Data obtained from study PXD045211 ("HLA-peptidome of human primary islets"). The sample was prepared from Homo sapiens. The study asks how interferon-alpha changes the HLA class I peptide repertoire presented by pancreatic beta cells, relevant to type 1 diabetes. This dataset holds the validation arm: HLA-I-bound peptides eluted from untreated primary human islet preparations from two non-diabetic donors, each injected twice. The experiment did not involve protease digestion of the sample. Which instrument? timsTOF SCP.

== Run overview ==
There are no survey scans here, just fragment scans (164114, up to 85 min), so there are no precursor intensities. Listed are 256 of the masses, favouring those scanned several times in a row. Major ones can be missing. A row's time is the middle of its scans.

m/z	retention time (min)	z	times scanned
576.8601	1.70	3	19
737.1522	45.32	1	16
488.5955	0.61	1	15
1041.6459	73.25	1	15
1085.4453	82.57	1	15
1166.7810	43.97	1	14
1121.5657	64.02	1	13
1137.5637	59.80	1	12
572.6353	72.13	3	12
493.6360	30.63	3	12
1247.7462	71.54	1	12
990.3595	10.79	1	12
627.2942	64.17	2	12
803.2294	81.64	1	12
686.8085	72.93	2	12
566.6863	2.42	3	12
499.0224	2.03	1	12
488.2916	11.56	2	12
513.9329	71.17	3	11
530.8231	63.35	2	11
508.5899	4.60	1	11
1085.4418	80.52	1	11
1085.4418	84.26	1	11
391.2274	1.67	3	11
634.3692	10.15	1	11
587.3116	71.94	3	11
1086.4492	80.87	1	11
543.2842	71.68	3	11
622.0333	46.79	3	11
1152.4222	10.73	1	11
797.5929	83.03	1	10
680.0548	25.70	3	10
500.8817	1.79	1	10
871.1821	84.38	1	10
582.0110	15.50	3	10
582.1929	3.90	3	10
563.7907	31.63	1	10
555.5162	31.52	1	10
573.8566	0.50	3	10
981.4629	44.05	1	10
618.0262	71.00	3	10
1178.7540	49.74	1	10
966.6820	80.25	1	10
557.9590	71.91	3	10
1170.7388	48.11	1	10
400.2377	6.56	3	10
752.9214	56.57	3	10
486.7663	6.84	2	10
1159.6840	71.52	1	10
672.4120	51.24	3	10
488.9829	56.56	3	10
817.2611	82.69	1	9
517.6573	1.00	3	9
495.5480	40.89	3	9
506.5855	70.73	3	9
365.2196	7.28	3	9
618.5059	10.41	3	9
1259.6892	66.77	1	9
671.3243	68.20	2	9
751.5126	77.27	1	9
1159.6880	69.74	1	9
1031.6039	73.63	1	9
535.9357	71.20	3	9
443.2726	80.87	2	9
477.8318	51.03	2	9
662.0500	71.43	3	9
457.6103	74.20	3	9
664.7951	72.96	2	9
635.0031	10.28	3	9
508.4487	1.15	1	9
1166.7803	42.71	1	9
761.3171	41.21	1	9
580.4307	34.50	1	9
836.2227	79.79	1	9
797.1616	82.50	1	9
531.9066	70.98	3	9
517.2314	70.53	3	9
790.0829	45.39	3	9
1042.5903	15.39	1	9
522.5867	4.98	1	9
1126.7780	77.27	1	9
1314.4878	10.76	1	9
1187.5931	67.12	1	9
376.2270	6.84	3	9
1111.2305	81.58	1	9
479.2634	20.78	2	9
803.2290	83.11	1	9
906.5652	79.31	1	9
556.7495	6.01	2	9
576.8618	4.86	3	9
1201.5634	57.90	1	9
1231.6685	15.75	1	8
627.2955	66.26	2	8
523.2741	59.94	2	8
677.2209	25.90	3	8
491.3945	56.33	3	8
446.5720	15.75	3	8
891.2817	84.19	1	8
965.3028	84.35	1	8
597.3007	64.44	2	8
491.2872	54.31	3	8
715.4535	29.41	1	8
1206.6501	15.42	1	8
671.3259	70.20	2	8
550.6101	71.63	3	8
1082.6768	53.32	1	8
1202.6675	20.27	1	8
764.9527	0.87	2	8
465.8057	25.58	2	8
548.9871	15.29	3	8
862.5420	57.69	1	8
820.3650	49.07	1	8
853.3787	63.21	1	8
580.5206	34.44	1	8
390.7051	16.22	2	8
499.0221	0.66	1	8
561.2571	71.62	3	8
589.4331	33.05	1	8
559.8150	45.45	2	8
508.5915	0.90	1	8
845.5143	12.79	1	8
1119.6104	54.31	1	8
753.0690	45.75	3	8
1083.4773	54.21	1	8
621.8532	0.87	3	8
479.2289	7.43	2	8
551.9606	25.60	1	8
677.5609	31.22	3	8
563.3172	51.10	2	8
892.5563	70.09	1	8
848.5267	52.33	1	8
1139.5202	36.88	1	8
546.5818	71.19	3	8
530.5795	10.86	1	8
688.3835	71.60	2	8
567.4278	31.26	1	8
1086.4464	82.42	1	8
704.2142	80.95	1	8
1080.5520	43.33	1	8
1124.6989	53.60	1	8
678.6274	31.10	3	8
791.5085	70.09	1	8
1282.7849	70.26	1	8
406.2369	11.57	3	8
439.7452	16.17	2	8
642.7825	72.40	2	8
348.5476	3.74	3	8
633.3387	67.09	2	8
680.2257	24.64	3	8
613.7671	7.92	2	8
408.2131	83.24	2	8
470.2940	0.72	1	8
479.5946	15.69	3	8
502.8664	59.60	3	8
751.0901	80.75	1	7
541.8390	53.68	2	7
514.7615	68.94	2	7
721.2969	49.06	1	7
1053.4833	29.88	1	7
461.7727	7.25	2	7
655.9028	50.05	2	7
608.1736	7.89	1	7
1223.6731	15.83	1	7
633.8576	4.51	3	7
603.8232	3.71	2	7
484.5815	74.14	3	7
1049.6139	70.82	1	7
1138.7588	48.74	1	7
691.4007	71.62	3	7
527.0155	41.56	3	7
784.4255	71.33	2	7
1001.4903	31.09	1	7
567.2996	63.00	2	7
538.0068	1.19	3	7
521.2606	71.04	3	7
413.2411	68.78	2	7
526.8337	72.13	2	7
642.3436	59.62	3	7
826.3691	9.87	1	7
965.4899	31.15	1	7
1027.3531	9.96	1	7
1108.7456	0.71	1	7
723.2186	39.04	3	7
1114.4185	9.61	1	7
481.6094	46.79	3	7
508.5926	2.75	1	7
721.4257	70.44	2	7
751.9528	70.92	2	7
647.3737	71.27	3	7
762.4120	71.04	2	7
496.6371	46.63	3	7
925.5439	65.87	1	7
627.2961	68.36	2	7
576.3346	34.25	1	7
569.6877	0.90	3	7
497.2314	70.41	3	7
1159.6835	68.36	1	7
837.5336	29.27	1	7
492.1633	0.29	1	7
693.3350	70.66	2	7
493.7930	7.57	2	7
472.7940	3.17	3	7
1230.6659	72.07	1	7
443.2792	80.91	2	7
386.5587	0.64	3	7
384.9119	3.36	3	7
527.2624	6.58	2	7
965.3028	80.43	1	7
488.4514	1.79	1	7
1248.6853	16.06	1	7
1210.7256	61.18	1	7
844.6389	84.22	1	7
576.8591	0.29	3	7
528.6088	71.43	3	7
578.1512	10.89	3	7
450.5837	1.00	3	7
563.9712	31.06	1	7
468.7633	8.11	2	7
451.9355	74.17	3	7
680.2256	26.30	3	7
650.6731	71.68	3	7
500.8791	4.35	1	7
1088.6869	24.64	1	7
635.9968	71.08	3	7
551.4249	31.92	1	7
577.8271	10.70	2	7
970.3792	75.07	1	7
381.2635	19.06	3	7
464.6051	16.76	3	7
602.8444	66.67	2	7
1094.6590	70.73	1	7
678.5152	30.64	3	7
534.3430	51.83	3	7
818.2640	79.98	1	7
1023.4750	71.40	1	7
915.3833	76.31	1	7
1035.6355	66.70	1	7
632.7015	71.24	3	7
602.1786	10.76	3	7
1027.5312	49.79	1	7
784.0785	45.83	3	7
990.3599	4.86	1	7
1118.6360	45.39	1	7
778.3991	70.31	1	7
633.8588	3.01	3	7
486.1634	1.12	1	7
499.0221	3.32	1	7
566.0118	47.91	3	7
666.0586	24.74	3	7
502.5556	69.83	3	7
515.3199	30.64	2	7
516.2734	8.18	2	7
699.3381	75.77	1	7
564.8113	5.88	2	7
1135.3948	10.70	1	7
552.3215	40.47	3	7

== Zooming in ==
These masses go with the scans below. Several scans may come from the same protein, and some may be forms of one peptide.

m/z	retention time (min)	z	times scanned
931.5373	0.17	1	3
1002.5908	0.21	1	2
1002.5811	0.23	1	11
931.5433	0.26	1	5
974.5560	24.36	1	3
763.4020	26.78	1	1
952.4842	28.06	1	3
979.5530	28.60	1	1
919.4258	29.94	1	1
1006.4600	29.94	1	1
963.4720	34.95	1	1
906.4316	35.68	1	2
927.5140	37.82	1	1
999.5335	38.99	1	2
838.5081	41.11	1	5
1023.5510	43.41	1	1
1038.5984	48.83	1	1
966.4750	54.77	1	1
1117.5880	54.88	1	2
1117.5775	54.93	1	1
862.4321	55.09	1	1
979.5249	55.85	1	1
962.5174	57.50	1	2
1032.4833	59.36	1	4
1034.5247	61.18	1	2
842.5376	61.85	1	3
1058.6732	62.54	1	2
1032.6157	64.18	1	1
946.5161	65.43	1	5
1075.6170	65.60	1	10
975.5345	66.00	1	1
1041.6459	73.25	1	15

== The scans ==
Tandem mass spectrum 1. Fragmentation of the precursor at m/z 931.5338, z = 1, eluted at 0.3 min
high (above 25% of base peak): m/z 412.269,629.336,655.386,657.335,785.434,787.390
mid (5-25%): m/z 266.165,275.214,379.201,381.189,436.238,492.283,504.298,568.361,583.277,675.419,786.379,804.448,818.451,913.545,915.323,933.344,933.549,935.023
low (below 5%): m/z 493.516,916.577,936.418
Peptide: LYSGVHKK (near certain)
Protein: SAM and SH3 domain-containing protein 1 (SASH1, O94885)
Assignments: 266.165 is HK internal; 275.214 is y2; 381.189 is SGVH internal; 412.269 is y3; 568.361 is y5; 629.336 is a6; 655.386 is y6; 657.335 is b6; 785.434 is b7; 818.451 is y7; 913.545 is parent-H2O

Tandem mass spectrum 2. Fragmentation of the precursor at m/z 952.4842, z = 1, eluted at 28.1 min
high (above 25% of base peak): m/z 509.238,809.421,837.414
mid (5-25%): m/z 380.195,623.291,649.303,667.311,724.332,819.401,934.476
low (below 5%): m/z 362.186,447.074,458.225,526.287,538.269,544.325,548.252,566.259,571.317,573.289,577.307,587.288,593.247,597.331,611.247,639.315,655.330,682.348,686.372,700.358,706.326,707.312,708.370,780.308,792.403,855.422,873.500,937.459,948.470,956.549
Peptide: HEIEGTGLP (near certain)
Protein: Protein Niban 2 (NIBAN2, Q96TA1)
Assignments: 380.195 is b3; 509.238 is b4; 538.269 is a5; 548.252 is b5-H2O; 566.259 is b5; 573.289 is y6; 639.315 is a6; 649.303 is b6-H2O; 667.311 is b6; 686.372 is y7; 706.326 is b7-H2O; 724.332 is b7; 809.421 is a8; 819.401 is b8-H2O; 837.414 is b8; 934.476 is parent-H2O

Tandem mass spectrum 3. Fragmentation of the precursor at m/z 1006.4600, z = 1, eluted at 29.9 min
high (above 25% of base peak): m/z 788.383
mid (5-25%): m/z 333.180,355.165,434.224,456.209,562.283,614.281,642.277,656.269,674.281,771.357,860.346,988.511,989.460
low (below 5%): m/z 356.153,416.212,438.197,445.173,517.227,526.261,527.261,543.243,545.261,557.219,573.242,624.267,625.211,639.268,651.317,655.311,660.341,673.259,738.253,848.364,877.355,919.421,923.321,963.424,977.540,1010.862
Peptide: SMPEQTGEK (near certain)
Protein: Large ribosomal subunit protein eL30 (RPL30, P62888)
Assignments: 333.180 is y3; 355.165 is PEQ internal; 416.212 is y4-H2O; 434.224 is y4; 445.173 is b4; 456.209 is PEQT internal; 545.261 is y5-NH3; 562.283 is y5; 573.242 is b5; 642.277 is PEQTGE internal; 656.269 is b6-H2O; 674.281 is b6; 771.357 is y7-NH3; 788.383 is y7; 860.346 is b8; 919.421 is y8

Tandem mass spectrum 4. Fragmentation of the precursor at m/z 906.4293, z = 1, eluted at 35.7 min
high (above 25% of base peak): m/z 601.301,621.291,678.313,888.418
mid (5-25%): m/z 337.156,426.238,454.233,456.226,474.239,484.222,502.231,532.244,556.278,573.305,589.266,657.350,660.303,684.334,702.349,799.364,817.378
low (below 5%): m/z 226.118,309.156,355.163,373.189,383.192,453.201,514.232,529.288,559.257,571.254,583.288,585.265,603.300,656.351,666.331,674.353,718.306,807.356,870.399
Peptide: VEGPAFTDA (near certain)
Protein: Protein Niban 2 (NIBAN2, Q96TA1)
Assignments: 226.118 is GPA internal; 355.163 is EGPA internal; 373.189 is GPAF internal; 383.192 is b4; 426.238 is a5; 453.201 is y4; 454.233 is b5; 532.244 is PAFTD internal; 573.305 is a6; 583.288 is b6-H2O; 601.301 is b6; 621.291 is y6; 660.303 is y7-H2O; 674.353 is a7; 678.313 is y7; 684.334 is b7-H2O; 702.349 is b7; 799.364 is b8-H2O; 807.356 is y8; 817.378 is b8; 888.418 is parent-H2O

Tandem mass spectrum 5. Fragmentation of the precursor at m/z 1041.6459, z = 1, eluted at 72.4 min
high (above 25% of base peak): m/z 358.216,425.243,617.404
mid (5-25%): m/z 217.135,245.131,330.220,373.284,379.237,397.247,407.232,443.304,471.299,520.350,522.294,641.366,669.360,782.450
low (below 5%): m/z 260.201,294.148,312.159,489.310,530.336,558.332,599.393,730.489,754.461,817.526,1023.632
Peptide: [-17.0265]-QISIPFLLK (near certain)
Protein: Protein Niban 2 (NIBAN2, Q96TA1)
Assignments: 217.135 is PF-CO internal; 245.131 is PF internal; 260.201 is y2; 312.159 is b3; 358.216 is IPF internal; 373.284 is y3; 397.247 is a4; 407.232 is b4-H2O; 425.243 is b4; 471.299 is IPFL internal; 520.350 is y4; 522.294 is b5; 617.404 is y5; 641.366 is a6; 669.360 is b6; 730.489 is y6; 754.461 is a7; 782.450 is b7; 817.526 is y7; 1023.632 is parent-H2O

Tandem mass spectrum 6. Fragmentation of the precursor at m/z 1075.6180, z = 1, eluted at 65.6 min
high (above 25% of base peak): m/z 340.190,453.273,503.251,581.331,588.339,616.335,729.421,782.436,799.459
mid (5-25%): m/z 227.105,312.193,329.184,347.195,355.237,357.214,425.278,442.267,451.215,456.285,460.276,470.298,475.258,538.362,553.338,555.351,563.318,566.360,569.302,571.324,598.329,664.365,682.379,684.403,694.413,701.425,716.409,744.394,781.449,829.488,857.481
Peptide: YLPELLQTV (near certain)
Protein: Ectoderm-neural cortex protein 1 (ENC1, O14682)
Assignments: 329.184 is y3-H2O; 340.190 is LPE internal; 347.195 is y3; 355.237 is LLQ internal; 442.267 is y4-H2O; 453.273 is LPEL internal; 456.285 is LLQT internal; 460.276 is y4; 475.258 is a4; 503.251 is b4; 555.351 is y5-H2O; 581.331 is PELLQ internal; 588.339 is a5; 598.329 is b5-H2O; 616.335 is b5; 682.379 is PELLQT internal; 684.403 is y6-H2O; 701.425 is a6; 729.421 is b6; 781.449 is y7-H2O; 782.436 is y7-NH3; 799.459 is y7; 829.488 is a7; 857.481 is b7

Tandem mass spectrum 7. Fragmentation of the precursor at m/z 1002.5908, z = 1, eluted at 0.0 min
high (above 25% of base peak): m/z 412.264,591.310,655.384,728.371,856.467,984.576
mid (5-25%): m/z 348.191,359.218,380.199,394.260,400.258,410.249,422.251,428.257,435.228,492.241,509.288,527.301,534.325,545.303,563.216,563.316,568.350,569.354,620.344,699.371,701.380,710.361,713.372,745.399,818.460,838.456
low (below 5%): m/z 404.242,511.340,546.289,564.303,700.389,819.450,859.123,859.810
Compared with scan 1, this peptide measures about 71.06 Da heavier. Recurring here: scan 1's y3, y5, y6 and y7.
Peptide: ALYSGVHKK (near certain)
Protein: SAM and SH3 domain-containing protein 1 (SASH1, O94885)
Assignments: 348.191 is b3; 394.260 is y3-H2O; 412.264 is y3; 422.251 is GVHK internal; 435.228 is b4; 492.241 is b5; 511.340 is y4; 563.316 is a6; 568.350 is y5; 591.310 is b6; 655.384 is y6; 710.361 is b7-H2O; 728.371 is b7; 818.460 is y7; 819.450 is y7 iso1; 838.456 is b8-H2O; 856.467 is b8; 984.576 is parent-H2O

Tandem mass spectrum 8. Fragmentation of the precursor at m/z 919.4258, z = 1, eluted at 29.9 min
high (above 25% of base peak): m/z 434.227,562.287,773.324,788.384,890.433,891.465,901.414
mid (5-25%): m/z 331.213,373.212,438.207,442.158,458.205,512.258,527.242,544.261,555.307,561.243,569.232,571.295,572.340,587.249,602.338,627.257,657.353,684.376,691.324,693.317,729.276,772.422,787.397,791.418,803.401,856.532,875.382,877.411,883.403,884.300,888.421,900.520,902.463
Against scan 3, this peptide measures about 87.03 Da lighter. The peaks in common include scan 3's y4, y5 and y7. Moved by the same mass: that scan's b6 to 587.249 (b5 here), b8 to 773.324 (b7 here).
Peptide: MPEQTGEK (near certain)
Protein: Large ribosomal subunit protein eL30 (RPL30, P62888)
Assignments: 434.227 is y4; 562.287 is y5; 569.232 is b5-H2O; 587.249 is b5; 627.257 is b6-NH3; 691.324 is y6; 773.324 is b7; 788.384 is y7; 901.414 is parent-H2O

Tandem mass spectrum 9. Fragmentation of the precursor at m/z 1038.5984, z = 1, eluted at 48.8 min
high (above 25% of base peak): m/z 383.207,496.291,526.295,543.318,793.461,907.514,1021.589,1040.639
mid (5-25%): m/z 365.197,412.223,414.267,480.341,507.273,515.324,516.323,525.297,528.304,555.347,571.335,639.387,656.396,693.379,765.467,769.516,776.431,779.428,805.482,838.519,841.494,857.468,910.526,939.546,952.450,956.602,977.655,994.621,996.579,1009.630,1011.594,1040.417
Peptide: TLTNIIHNL (near certain)
Protein: ORM1-like protein 1 (ORMDL1, Q9P0S3)
Assignments: 365.197 is y3-H2O; 383.207 is y3; 412.223 is b4-H2O; 496.291 is y4; 515.324 is a5; 526.295 is b5-NH3; 543.318 is b5; 656.396 is b6; 765.467 is a7; 776.431 is b7-NH3; 793.461 is b7; 907.514 is b8

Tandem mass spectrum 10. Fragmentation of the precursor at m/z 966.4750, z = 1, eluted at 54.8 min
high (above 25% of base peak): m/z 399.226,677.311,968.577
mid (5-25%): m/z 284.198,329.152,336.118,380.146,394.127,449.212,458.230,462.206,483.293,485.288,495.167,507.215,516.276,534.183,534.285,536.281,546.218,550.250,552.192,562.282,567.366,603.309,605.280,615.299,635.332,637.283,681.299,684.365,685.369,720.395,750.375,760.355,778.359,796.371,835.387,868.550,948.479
Peptide: GLIDYDTGI (near certain)
Protein: Dystonin (DST, Q03001)
Assignments: 284.198 is b3; 380.146 is YDT internal; 394.127 is DYD internal; 399.226 is b4; 495.167 is DYDT internal; 507.215 is IDYD internal; 534.285 is a5; 550.250 is y5-H2O; 562.282 is b5; 677.311 is b6; 750.375 is a7; 760.355 is b7-H2O; 778.359 is b7; 796.371 is y7; 835.387 is b8; 948.479 is parent-H2O

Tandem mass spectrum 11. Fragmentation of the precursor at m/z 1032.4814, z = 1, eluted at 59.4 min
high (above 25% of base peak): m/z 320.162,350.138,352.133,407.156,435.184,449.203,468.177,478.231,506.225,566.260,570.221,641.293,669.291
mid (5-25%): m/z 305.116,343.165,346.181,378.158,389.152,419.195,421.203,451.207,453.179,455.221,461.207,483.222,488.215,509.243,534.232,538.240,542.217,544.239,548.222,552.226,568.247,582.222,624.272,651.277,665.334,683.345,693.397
Peptide: DAYVGYMTI (near certain)
Protein: F-box only protein 11 (FBXO11, Q86XK2)
Assignments: 320.162 is YVG internal; 346.181 is y3-H2O; 350.138 is b3; 352.133 is GYM internal; 421.203 is a4; 449.203 is b4; 451.207 is VGYM internal; 453.179 is GYMT internal; 478.231 is a5; 483.222 is YVGY internal; 488.215 is b5-H2O; 506.225 is b5; 509.243 is y4-H2O; 566.260 is y5-H2O; 641.293 is a6; 651.277 is b6-H2O; 665.334 is y6-H2O; 669.291 is b6; 683.345 is y6

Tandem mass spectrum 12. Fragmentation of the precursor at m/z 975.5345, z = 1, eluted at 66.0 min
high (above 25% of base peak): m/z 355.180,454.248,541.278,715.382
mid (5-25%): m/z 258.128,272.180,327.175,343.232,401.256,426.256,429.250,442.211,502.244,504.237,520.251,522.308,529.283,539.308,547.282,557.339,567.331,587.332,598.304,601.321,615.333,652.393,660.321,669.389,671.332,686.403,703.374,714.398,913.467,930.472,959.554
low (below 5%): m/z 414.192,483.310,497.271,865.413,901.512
Peptide: FLPAWVSGV (near certain)
Protein: Hormonally up-regulated neu tumor-associated kinase (HUNK, P57058)
Assignments: 355.180 is PAW internal; 401.256 is a4; 429.250 is b4; 454.248 is PAWV internal; 529.283 is y5-H2O; 541.278 is PAWVS internal; 547.282 is y5; 587.332 is a5; 598.304 is PAWVSG internal; 615.333 is b5; 686.403 is a6; 714.398 is b6; 715.382 is y7

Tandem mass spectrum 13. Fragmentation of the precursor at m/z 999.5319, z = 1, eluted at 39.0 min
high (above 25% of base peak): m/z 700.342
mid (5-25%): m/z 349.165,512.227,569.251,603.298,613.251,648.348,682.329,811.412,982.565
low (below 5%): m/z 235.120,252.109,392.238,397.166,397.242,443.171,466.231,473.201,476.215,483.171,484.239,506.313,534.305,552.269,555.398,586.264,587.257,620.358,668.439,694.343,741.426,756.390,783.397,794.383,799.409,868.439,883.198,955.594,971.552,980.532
Peptide: SLVPHNYGL (near certain)
Protein: Protein Niban 2 (NIBAN2, Q96TA1)
Assignments: 235.120 is PH internal; 252.109 is HN internal; 349.165 is PHN internal; 397.242 is b4; 466.231 is y4; 506.313 is a5; 512.227 is PHNY internal; 534.305 is b5; 569.251 is PHNYG internal; 586.264 is y5-NH3; 603.298 is y5; 620.358 is a6; 648.348 is b6; 700.342 is y6; 794.383 is b7-NH3; 799.409 is y7; 811.412 is b7; 868.439 is b8

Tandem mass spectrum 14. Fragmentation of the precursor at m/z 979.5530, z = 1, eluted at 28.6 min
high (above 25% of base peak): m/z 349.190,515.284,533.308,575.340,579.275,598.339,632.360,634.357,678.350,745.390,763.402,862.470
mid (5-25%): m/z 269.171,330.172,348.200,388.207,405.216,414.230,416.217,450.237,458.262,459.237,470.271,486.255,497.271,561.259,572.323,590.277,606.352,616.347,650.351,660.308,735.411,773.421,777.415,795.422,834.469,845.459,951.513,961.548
Peptide: ALYGKTEVV (near certain)
Protein: Caskin-2 (CASKIN2, Q8WXE0)
Assignments: 330.172 is TEV internal; 349.190 is YGK internal; 405.216 is b4; 416.217 is GKTE internal; 450.237 is YGKT internal; 458.262 is KTEV internal; 533.308 is b5; 575.340 is y5; 616.347 is b6-H2O; 632.360 is y6; 634.357 is b6; 735.411 is a7; 745.390 is b7-H2O; 763.402 is b7; 777.415 is y7-H2O; 795.422 is y7; 834.469 is a8; 862.470 is b8; 961.548 is parent-H2O

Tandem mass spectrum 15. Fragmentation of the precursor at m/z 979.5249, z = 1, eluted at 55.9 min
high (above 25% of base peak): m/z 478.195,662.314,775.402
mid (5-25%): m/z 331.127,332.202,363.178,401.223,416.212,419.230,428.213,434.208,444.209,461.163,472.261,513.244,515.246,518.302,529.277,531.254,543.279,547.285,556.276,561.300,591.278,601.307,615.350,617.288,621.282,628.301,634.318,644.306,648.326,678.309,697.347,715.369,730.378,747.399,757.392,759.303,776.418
Peptide: ALFSQDISV (likely); ALFSGDALSV (long shot)
More than one sequence is compatible with the scan.
Assignments (first sequence): 331.127 is SQD internal; 332.202 is b3; 401.223 is b4-H2O; 419.230 is b4; 444.209 is SQDI internal; 478.195 is FSQD internal; 529.277 is b5-H2O; 543.279 is y5-H2O; 547.285 is b5; 561.300 is y5; 634.318 is a6; 644.306 is b6-H2O; 648.326 is y6; 662.314 is b6; 747.399 is a7; 757.392 is b7-H2O; 775.402 is b7; 776.418 is b7 iso1

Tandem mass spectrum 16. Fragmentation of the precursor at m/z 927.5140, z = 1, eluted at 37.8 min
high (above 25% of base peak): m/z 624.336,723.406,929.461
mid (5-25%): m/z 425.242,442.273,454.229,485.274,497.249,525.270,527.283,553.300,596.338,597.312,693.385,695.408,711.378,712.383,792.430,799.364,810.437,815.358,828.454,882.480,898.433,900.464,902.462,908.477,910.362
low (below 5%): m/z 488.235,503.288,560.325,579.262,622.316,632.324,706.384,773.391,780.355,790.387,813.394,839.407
Peptide: VPVEQAVSV (near certain)
Protein: Lethal(2) giant larvae protein homolog 1 (LLGL1, Q15334)
Assignments: 425.242 is b4; 454.229 is PVEQ internal; 485.274 is y5-H2O; 503.288 is y5; 525.270 is PVEQA internal; 553.300 is b5; 596.338 is a6; 624.336 is b6; 632.324 is y6; 695.408 is a7; 706.384 is b7-NH3; 723.406 is b7; 792.430 is b8-H2O; 810.437 is b8; 828.454 is y8

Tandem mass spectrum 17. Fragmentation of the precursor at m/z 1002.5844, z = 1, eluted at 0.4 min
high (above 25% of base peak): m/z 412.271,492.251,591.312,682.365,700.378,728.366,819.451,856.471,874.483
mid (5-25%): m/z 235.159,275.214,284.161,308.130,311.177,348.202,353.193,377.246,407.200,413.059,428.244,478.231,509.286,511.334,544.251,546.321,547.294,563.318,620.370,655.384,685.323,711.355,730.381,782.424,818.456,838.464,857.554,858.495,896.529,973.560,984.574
Same precursor as scan 7 and at about the same time. The peaks in common include scan 7's b5, b6, b7, b8, y3, y4, y6 and y7.
Peptide: ALYSGVHKK (near certain)
Protein: SAM and SH3 domain-containing protein 1 (SASH1, O94885)
Assignments: 275.214 is y2; 308.130 is YSG internal; 348.202 is b3; 407.200 is YSGV internal; 412.271 is y3; 492.251 is b5; 511.334 is y4; 563.318 is a6; 591.312 is b6; 655.384 is y6; 700.378 is a7; 728.366 is b7; 818.456 is y7; 838.464 is b8-H2O; 856.471 is b8; 984.574 is parent-H2O

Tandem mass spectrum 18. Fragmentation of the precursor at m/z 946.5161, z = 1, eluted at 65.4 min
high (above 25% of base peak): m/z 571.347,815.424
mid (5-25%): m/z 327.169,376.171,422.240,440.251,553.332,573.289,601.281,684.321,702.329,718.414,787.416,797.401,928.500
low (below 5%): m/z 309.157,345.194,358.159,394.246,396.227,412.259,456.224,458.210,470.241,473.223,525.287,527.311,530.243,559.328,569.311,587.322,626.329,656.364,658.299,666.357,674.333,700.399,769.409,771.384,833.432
Peptide: MPFPGATII (near certain)
Protein: Prospero homeobox protein 1 (PROX1, Q92786)
Assignments: 327.169 is PGAT internal; 376.171 is b3; 440.251 is PGATI internal; 470.241 is PFPGA internal; 473.223 is b4; 530.243 is b5; 553.332 is y6-H2O; 571.347 is y6; 573.289 is a6; 601.281 is b6; 674.333 is a7; 684.321 is b7-H2O; 700.399 is y7-H2O; 702.329 is b7; 718.414 is y7; 797.401 is b8-H2O; 928.500 is parent-H2O

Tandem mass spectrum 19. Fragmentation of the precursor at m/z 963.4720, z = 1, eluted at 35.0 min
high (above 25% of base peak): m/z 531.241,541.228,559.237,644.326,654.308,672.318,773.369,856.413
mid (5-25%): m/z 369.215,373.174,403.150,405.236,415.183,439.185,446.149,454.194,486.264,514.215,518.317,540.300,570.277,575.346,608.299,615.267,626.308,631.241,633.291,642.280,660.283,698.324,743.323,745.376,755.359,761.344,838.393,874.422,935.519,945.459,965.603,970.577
Peptide: GEDSGLITTA (near certain)
Protein: Dystonin (DST, Q03001)
Assignments: 373.174 is DSGL internal; 405.236 is y4; 446.149 is b5; 518.317 is y5; 531.241 is a6; 541.228 is b6-H2O; 559.237 is b6; 575.346 is y6; 644.326 is a7; 654.308 is b7-H2O; 672.318 is b7; 745.376 is a8; 755.359 is b8-H2O; 773.369 is b8; 856.413 is b9-H2O; 874.422 is b9; 945.459 is parent-H2O

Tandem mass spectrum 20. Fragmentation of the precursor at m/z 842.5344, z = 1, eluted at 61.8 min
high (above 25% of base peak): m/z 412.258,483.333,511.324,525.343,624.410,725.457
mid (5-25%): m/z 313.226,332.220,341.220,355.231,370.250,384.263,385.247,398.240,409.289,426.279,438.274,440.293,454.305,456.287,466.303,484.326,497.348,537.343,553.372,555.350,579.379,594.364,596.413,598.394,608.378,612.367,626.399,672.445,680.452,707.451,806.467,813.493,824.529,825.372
Peptide: VAVAGLLTV (toss-up); VIQLGTLV (long shot); GLLGLGLTV (long shot); VAALGVLLS (long shot)
More than one sequence is compatible with the scan.
Protein: 26S proteasome non-ATPase regulatory subunit 2 (PSMD2, Q13200), if the peptide is right
Assignments (first sequence): 313.226 is a4; 332.220 is y3; 341.220 is b4; 355.231 is AGLL internal; 370.250 is a5; 385.247 is GLLT internal; 398.240 is b5; 483.333 is a6; 511.324 is b6; 555.350 is y6-H2O; 596.413 is a7; 624.410 is b7; 707.451 is b8-H2O; 725.457 is b8; 824.529 is parent-H2O

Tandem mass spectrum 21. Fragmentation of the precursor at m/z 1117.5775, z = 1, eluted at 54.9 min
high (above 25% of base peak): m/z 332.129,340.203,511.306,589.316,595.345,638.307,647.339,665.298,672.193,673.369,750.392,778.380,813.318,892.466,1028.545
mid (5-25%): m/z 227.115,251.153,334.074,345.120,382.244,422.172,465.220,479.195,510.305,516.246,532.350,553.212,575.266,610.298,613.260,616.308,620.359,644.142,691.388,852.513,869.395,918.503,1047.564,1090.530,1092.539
Peptide: AEMLYGLIHA (near certain)
Protein: Casein kinase II subunit beta (CSNK2B, P67870)
Assignments: 227.115 is y2; 332.129 is b3; 340.203 is y3; 465.220 is MLYG internal; 510.305 is y5; 665.298 is b6; 673.369 is y6; 750.392 is a7; 778.380 is b7

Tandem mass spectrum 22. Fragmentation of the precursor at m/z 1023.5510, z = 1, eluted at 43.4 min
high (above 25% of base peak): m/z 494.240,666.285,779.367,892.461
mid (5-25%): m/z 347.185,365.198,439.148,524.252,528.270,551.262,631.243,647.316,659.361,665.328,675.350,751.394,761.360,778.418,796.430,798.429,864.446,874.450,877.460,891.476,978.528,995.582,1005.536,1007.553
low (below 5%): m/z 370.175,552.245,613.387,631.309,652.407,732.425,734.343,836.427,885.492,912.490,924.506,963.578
Peptide: NLHEGDIIL (near certain)
Protein: Tight junction protein 2 (TJP2, Q9UDY2)
Assignments: 365.198 is b3; 494.240 is b4; 551.262 is b5; 659.361 is y6; 666.285 is b6; 761.360 is b7-H2O; 778.418 is y7-H2O; 779.367 is b7; 796.430 is y7; 874.450 is b8-H2O; 892.461 is b8; 1005.536 is parent-H2O

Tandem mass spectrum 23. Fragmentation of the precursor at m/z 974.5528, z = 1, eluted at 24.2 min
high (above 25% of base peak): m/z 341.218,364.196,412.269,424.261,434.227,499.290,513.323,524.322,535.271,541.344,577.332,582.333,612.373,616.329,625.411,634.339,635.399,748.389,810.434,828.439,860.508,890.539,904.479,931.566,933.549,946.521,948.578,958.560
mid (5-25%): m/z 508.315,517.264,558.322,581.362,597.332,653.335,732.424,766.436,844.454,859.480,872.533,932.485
Peptide: ILNVTATDK (near certain)
Protein: Heat shock 70 kDa protein 1A (HSPA1A, P0DMV8) (or a close relative)
Assignments: 341.218 is b3; 434.227 is y4; 517.264 is y5-H2O; 524.322 is b5-NH3; 535.271 is y5; 541.344 is b5; 612.373 is b6; 616.329 is y6-H2O; 634.339 is y6; 748.389 is y7; 810.434 is b8-H2O; 828.439 is b8; 844.454 is y8-NH3

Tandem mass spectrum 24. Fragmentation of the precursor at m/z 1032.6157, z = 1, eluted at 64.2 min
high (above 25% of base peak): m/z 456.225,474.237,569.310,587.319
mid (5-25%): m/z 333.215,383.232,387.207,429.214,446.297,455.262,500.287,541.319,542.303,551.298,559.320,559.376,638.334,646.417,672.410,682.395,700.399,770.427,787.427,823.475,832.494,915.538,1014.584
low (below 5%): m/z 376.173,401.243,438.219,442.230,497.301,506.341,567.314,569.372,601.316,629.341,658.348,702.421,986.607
Peptide: SLWSIISKV (near certain)
Protein: Vacuole membrane protein 1 (VMP1, Q96GC9)
Assignments: 333.215 is y3; 387.207 is b3; 401.243 is SIIS internal; 446.297 is y4; 456.225 is b4-H2O; 474.237 is b4; 500.287 is LWSI internal; 559.320 is a5; 559.376 is y5; 569.310 is b5-H2O; 587.319 is b5; 646.417 is y6; 672.410 is a6; 682.395 is b6-H2O; 700.399 is b6; 787.427 is b7; 832.494 is y7; 915.538 is b8; 1014.584 is parent-H2O

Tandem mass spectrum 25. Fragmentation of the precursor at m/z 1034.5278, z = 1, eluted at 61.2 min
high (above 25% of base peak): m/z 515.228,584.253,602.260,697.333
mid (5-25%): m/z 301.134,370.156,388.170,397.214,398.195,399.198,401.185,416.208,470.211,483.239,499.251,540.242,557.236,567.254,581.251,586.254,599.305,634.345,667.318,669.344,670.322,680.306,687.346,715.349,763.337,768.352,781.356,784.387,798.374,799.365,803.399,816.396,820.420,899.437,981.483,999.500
Peptide: DVWNSITTV (near certain)
Protein: Ectoderm-neural cortex protein 1 (ENC1, O14682)
Assignments: 301.134 is WN internal; 370.156 is WNS-H2O internal; 388.170 is WNS internal; 401.185 is b3; 515.228 is b4; 584.253 is b5-H2O; 602.260 is b5; 634.345 is y6; 687.346 is a6; 697.333 is b6-H2O; 715.349 is b6; 798.374 is b7-H2O; 799.365 is b7-NH3; 803.399 is y7-NH3; 816.396 is b7; 820.420 is y7; 899.437 is b8-H2O

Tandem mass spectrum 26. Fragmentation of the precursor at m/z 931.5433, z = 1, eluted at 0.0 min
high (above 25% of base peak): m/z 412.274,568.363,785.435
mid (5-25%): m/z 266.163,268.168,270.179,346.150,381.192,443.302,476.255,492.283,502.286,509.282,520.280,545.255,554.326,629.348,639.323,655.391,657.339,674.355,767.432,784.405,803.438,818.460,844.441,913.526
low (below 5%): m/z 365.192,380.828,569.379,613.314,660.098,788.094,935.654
Same precursor as scan 1 and at about the same time. Recurring here: that scan's b6, b7, y3, y5, y6 and y7.
Peptide: LYSGVHKK (near certain)
Protein: SAM and SH3 domain-containing protein 1 (SASH1, O94885)
Assignments: 266.163 is HK internal; 381.192 is SGVH internal; 412.274 is y3; 492.283 is a5; 520.280 is b5; 568.363 is y5; 629.348 is a6; 639.323 is b6-H2O; 655.391 is y6; 657.339 is b6; 767.432 is b7-H2O; 785.435 is b7; 818.460 is y7; 913.526 is parent-H2O

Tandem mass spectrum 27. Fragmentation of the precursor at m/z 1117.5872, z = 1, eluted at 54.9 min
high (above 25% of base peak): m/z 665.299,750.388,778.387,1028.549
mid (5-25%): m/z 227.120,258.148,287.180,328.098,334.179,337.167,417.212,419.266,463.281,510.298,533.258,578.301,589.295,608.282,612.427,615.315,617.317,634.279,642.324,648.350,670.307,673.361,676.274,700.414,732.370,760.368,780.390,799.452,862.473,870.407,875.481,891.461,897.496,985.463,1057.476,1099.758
The same precursor as scan 21 and at about the same time. The peaks in common include scan 21's b6, b7, y2, y5 and y6.
Peptide: AEMLYGLIHA (near certain)
Protein: Casein kinase II subunit beta (CSNK2B, P67870)
Assignments: 227.120 is y2; 334.179 is LYG internal; 510.298 is y5; 608.282 is b5; 665.299 is b6; 673.361 is y6; 750.388 is a7; 760.368 is b7-H2O; 778.387 is b7; 891.461 is b8; 1028.549 is b9

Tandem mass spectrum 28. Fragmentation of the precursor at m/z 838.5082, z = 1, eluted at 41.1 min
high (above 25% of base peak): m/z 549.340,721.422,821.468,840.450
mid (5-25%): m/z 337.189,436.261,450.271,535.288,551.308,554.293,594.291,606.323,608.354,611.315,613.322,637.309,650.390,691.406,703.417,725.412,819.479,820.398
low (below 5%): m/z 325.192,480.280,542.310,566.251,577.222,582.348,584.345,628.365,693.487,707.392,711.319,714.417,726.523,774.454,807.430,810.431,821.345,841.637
Peptide: LPPAAVTAV (near certain)
Protein: Lethal(2) giant larvae protein homolog 1 (LLGL1, Q15334)
Assignments: 337.189 is PPAA internal; 436.261 is PPAAV internal; 450.271 is b5; 549.340 is b6; 628.365 is y7; 650.390 is b7; 703.417 is b8-H2O; 721.422 is b8; 725.412 is y8; 821.468 is parent-NH3

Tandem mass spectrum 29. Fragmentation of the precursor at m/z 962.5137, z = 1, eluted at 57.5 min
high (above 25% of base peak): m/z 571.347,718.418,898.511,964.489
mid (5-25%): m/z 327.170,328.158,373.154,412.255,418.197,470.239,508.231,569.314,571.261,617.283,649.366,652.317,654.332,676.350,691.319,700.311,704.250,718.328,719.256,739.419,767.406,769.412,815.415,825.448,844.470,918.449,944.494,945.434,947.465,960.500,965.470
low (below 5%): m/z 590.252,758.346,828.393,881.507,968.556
Against scan 18, the neutral mass is about 16.00 Da heavier. Shared peaks include scan 18's y6 and y7. Shifted by that mass: scan 18's b6 to 617.283, b7 to 718.328.
Peptide: M[+15.9949]PFPGATII (toss-up); FPPQM[+15.9949]TLL (long shot)
More than one sequence is compatible with the scan.
Protein: Prospero homeobox protein 1 (PROX1, Q92786), if the peptide is right
Assignments (first sequence): 327.170 is PGAT internal; 470.239 is PFPGA internal; 571.347 is y6; 617.283 is b6; 654.332 is b7-CH4SO; 700.311 is b7-H2O; 718.328 is b7; 718.418 is y7; 767.406 is b8-CH4SO; 898.511 is parent-CH4SO; 944.494 is parent-H2O

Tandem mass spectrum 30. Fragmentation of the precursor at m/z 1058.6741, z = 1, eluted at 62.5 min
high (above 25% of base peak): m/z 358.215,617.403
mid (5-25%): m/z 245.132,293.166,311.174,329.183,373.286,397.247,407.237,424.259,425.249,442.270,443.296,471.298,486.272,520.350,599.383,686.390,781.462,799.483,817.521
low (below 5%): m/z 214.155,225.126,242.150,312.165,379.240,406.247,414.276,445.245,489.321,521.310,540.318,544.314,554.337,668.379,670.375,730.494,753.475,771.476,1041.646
Relative to scan 5, the neutral mass is about 17.03 Da heavier. Shared peaks include that scan's y3, y4, y5, y6 and y7. Moved by the same mass: that scan's b3 to 329.183, b4 to 442.270, b6 to 686.390, b7 to 799.483.
Peptide: QISIPFLLK (near certain)
Protein: Protein Niban 2 (NIBAN2, Q96TA1)
Assignments: 214.155 is a2; 242.150 is b2; 245.132 is PF internal; 329.183 is b3; 358.215 is IPF internal; 373.286 is y3; 414.276 is a4; 424.259 is b4-H2O; 425.249 is b4-NH3; 442.270 is b4; 445.245 is SIPF internal; 471.298 is IPFL internal; 520.350 is y4; 521.310 is b5-H2O; 617.403 is y5; 668.379 is b6-H2O; 686.390 is b6; 730.494 is y6; 771.476 is a7; 781.462 is b7-H2O; 799.483 is b7; 817.521 is y7; 1041.646 is parent-NH3

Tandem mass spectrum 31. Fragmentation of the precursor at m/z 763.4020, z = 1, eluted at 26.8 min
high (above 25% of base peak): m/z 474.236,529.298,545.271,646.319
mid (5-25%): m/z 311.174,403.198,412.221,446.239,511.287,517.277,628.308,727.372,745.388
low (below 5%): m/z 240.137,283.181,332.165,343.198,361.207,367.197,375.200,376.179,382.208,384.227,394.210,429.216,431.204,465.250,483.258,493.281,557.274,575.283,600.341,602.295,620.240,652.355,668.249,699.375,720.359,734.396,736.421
Peptide: YAPAAATV (near certain)
Protein: Zinc finger RNA-binding protein (ZFR, Q96KR1)
Assignments: 240.137 is APA internal; 311.174 is APAA internal; 332.165 is b3; 343.198 is y4-H2O; 361.207 is y4; 375.200 is a4; 403.198 is b4; 412.221 is PAAAT internal; 446.239 is a5; 474.236 is b5; 511.287 is y6-H2O; 517.277 is a6; 529.298 is y6; 545.271 is b6; 600.341 is y7; 628.308 is b7-H2O; 646.319 is b7; 745.388 is parent-H2O

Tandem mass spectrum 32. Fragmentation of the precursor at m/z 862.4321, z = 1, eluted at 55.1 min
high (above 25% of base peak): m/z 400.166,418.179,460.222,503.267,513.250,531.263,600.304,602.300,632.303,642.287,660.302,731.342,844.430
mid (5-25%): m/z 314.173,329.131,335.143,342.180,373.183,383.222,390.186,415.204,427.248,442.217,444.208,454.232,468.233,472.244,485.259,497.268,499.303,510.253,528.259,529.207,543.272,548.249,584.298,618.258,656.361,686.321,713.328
Peptide: GMASALEAL (near certain)
Protein: Vasodilator-stimulated phosphoprotein (VASP, P50552)
Assignments: 314.173 is y3-H2O; 329.131 is b4-H2O; 390.186 is a5; 400.166 is b5-H2O; 418.179 is b5; 427.248 is y4-H2O; 503.267 is a6; 513.250 is b6-H2O; 531.263 is b6; 632.303 is a7; 642.287 is b7-H2O; 656.361 is y7-H2O; 660.302 is b7; 713.328 is b8-H2O; 731.342 is b8; 844.430 is parent-H2O

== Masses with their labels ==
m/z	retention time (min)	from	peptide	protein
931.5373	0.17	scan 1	LYSGVHKK	SASH1
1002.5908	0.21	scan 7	ALYSGVHKK	SASH1
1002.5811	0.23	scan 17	ALYSGVHKK	SASH1
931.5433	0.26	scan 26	LYSGVHKK	SASH1
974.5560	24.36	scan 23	ILNVTATDK	HSPA1A (or a close relative)
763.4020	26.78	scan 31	YAPAAATV	ZFR
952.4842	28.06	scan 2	HEIEGTGLP	NIBAN2
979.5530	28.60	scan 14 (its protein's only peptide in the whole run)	ALYGKTEVV	CASKIN2 (rests on one peptide)
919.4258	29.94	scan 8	MPEQTGEK	RPL30
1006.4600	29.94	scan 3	SMPEQTGEK	RPL30
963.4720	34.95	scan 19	GEDSGLITTA	DST
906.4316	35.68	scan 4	VEGPAFTDA	NIBAN2
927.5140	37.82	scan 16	VPVEQAVSV	LLGL1
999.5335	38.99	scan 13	SLVPHNYGL	NIBAN2
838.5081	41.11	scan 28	LPPAAVTAV	LLGL1
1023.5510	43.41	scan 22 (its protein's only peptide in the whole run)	NLHEGDIIL	TJP2 (rests on one peptide)
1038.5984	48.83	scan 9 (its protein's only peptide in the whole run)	TLTNIIHNL	ORMDL1 (rests on one peptide)
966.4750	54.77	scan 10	GLIDYDTGI	DST
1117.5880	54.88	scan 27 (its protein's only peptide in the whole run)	AEMLYGLIHA	CSNK2B (rests on one peptide)
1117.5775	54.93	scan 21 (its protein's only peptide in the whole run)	AEMLYGLIHA	CSNK2B (rests on one peptide)
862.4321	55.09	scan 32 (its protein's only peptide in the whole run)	GMASALEAL	VASP (rests on one peptide)
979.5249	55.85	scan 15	ALFSQDISV (uncertain)	-
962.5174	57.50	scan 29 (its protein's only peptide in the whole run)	M[+15.9949]PFPGATII (uncertain)	PROX1, if the peptide is right (rests on one peptide)
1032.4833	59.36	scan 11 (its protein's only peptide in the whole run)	DAYVGYMTI	FBXO11 (rests on one peptide)
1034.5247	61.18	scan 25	DVWNSITTV	ENC1
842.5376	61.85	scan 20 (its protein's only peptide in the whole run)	VAVAGLLTV (uncertain)	PSMD2, if the peptide is right (rests on one peptide)
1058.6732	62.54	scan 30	QISIPFLLK	NIBAN2
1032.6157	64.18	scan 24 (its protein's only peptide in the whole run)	SLWSIISKV	VMP1 (rests on one peptide)
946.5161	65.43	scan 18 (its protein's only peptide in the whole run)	MPFPGATII	PROX1 (rests on one peptide)
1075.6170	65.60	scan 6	YLPELLQTV	ENC1
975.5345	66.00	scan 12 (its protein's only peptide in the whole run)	FLPAWVSGV	HUNK (rests on one peptide)
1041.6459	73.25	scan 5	[-17.0265]-QISIPFLLK	NIBAN2

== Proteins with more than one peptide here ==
- Scans 1, 7, 17 and 26: 2 peptides of SAM and SH3 domain-containing protein 1 (SASH1, O94885). These scans cover residues 305-313 of its 1247 residues.
- Scans 2, 4, 5, 13 and 30: 4 peptides of Protein Niban 2 (NIBAN2, Q96TA1). These scans cover residues 46-54, 90-98, 204-212 and 498-506 of its 746 residues.
- Scans 3 and 8: 2 peptides of Large ribosomal subunit protein eL30 (RPL30, P62888). These scans cover residues 107-115 of its 115 residues.
- Scans 6 and 25: 2 peptides of Ectoderm-neural cortex protein 1 (ENC1, O14682). These scans cover residues 228-236 and 563-571 of its 589 residues.
- Scans 10 and 19: 2 peptides of Dystonin (DST, Q03001). These scans cover residues 1576-1584 and 7465-7474 of its 7570 residues.
- Scans 16 and 28: 2 peptides of Lethal(2) giant larvae protein homolog 1 (LLGL1, Q15334). These scans cover residues 546-554 and 596-604 of its 1064 residues.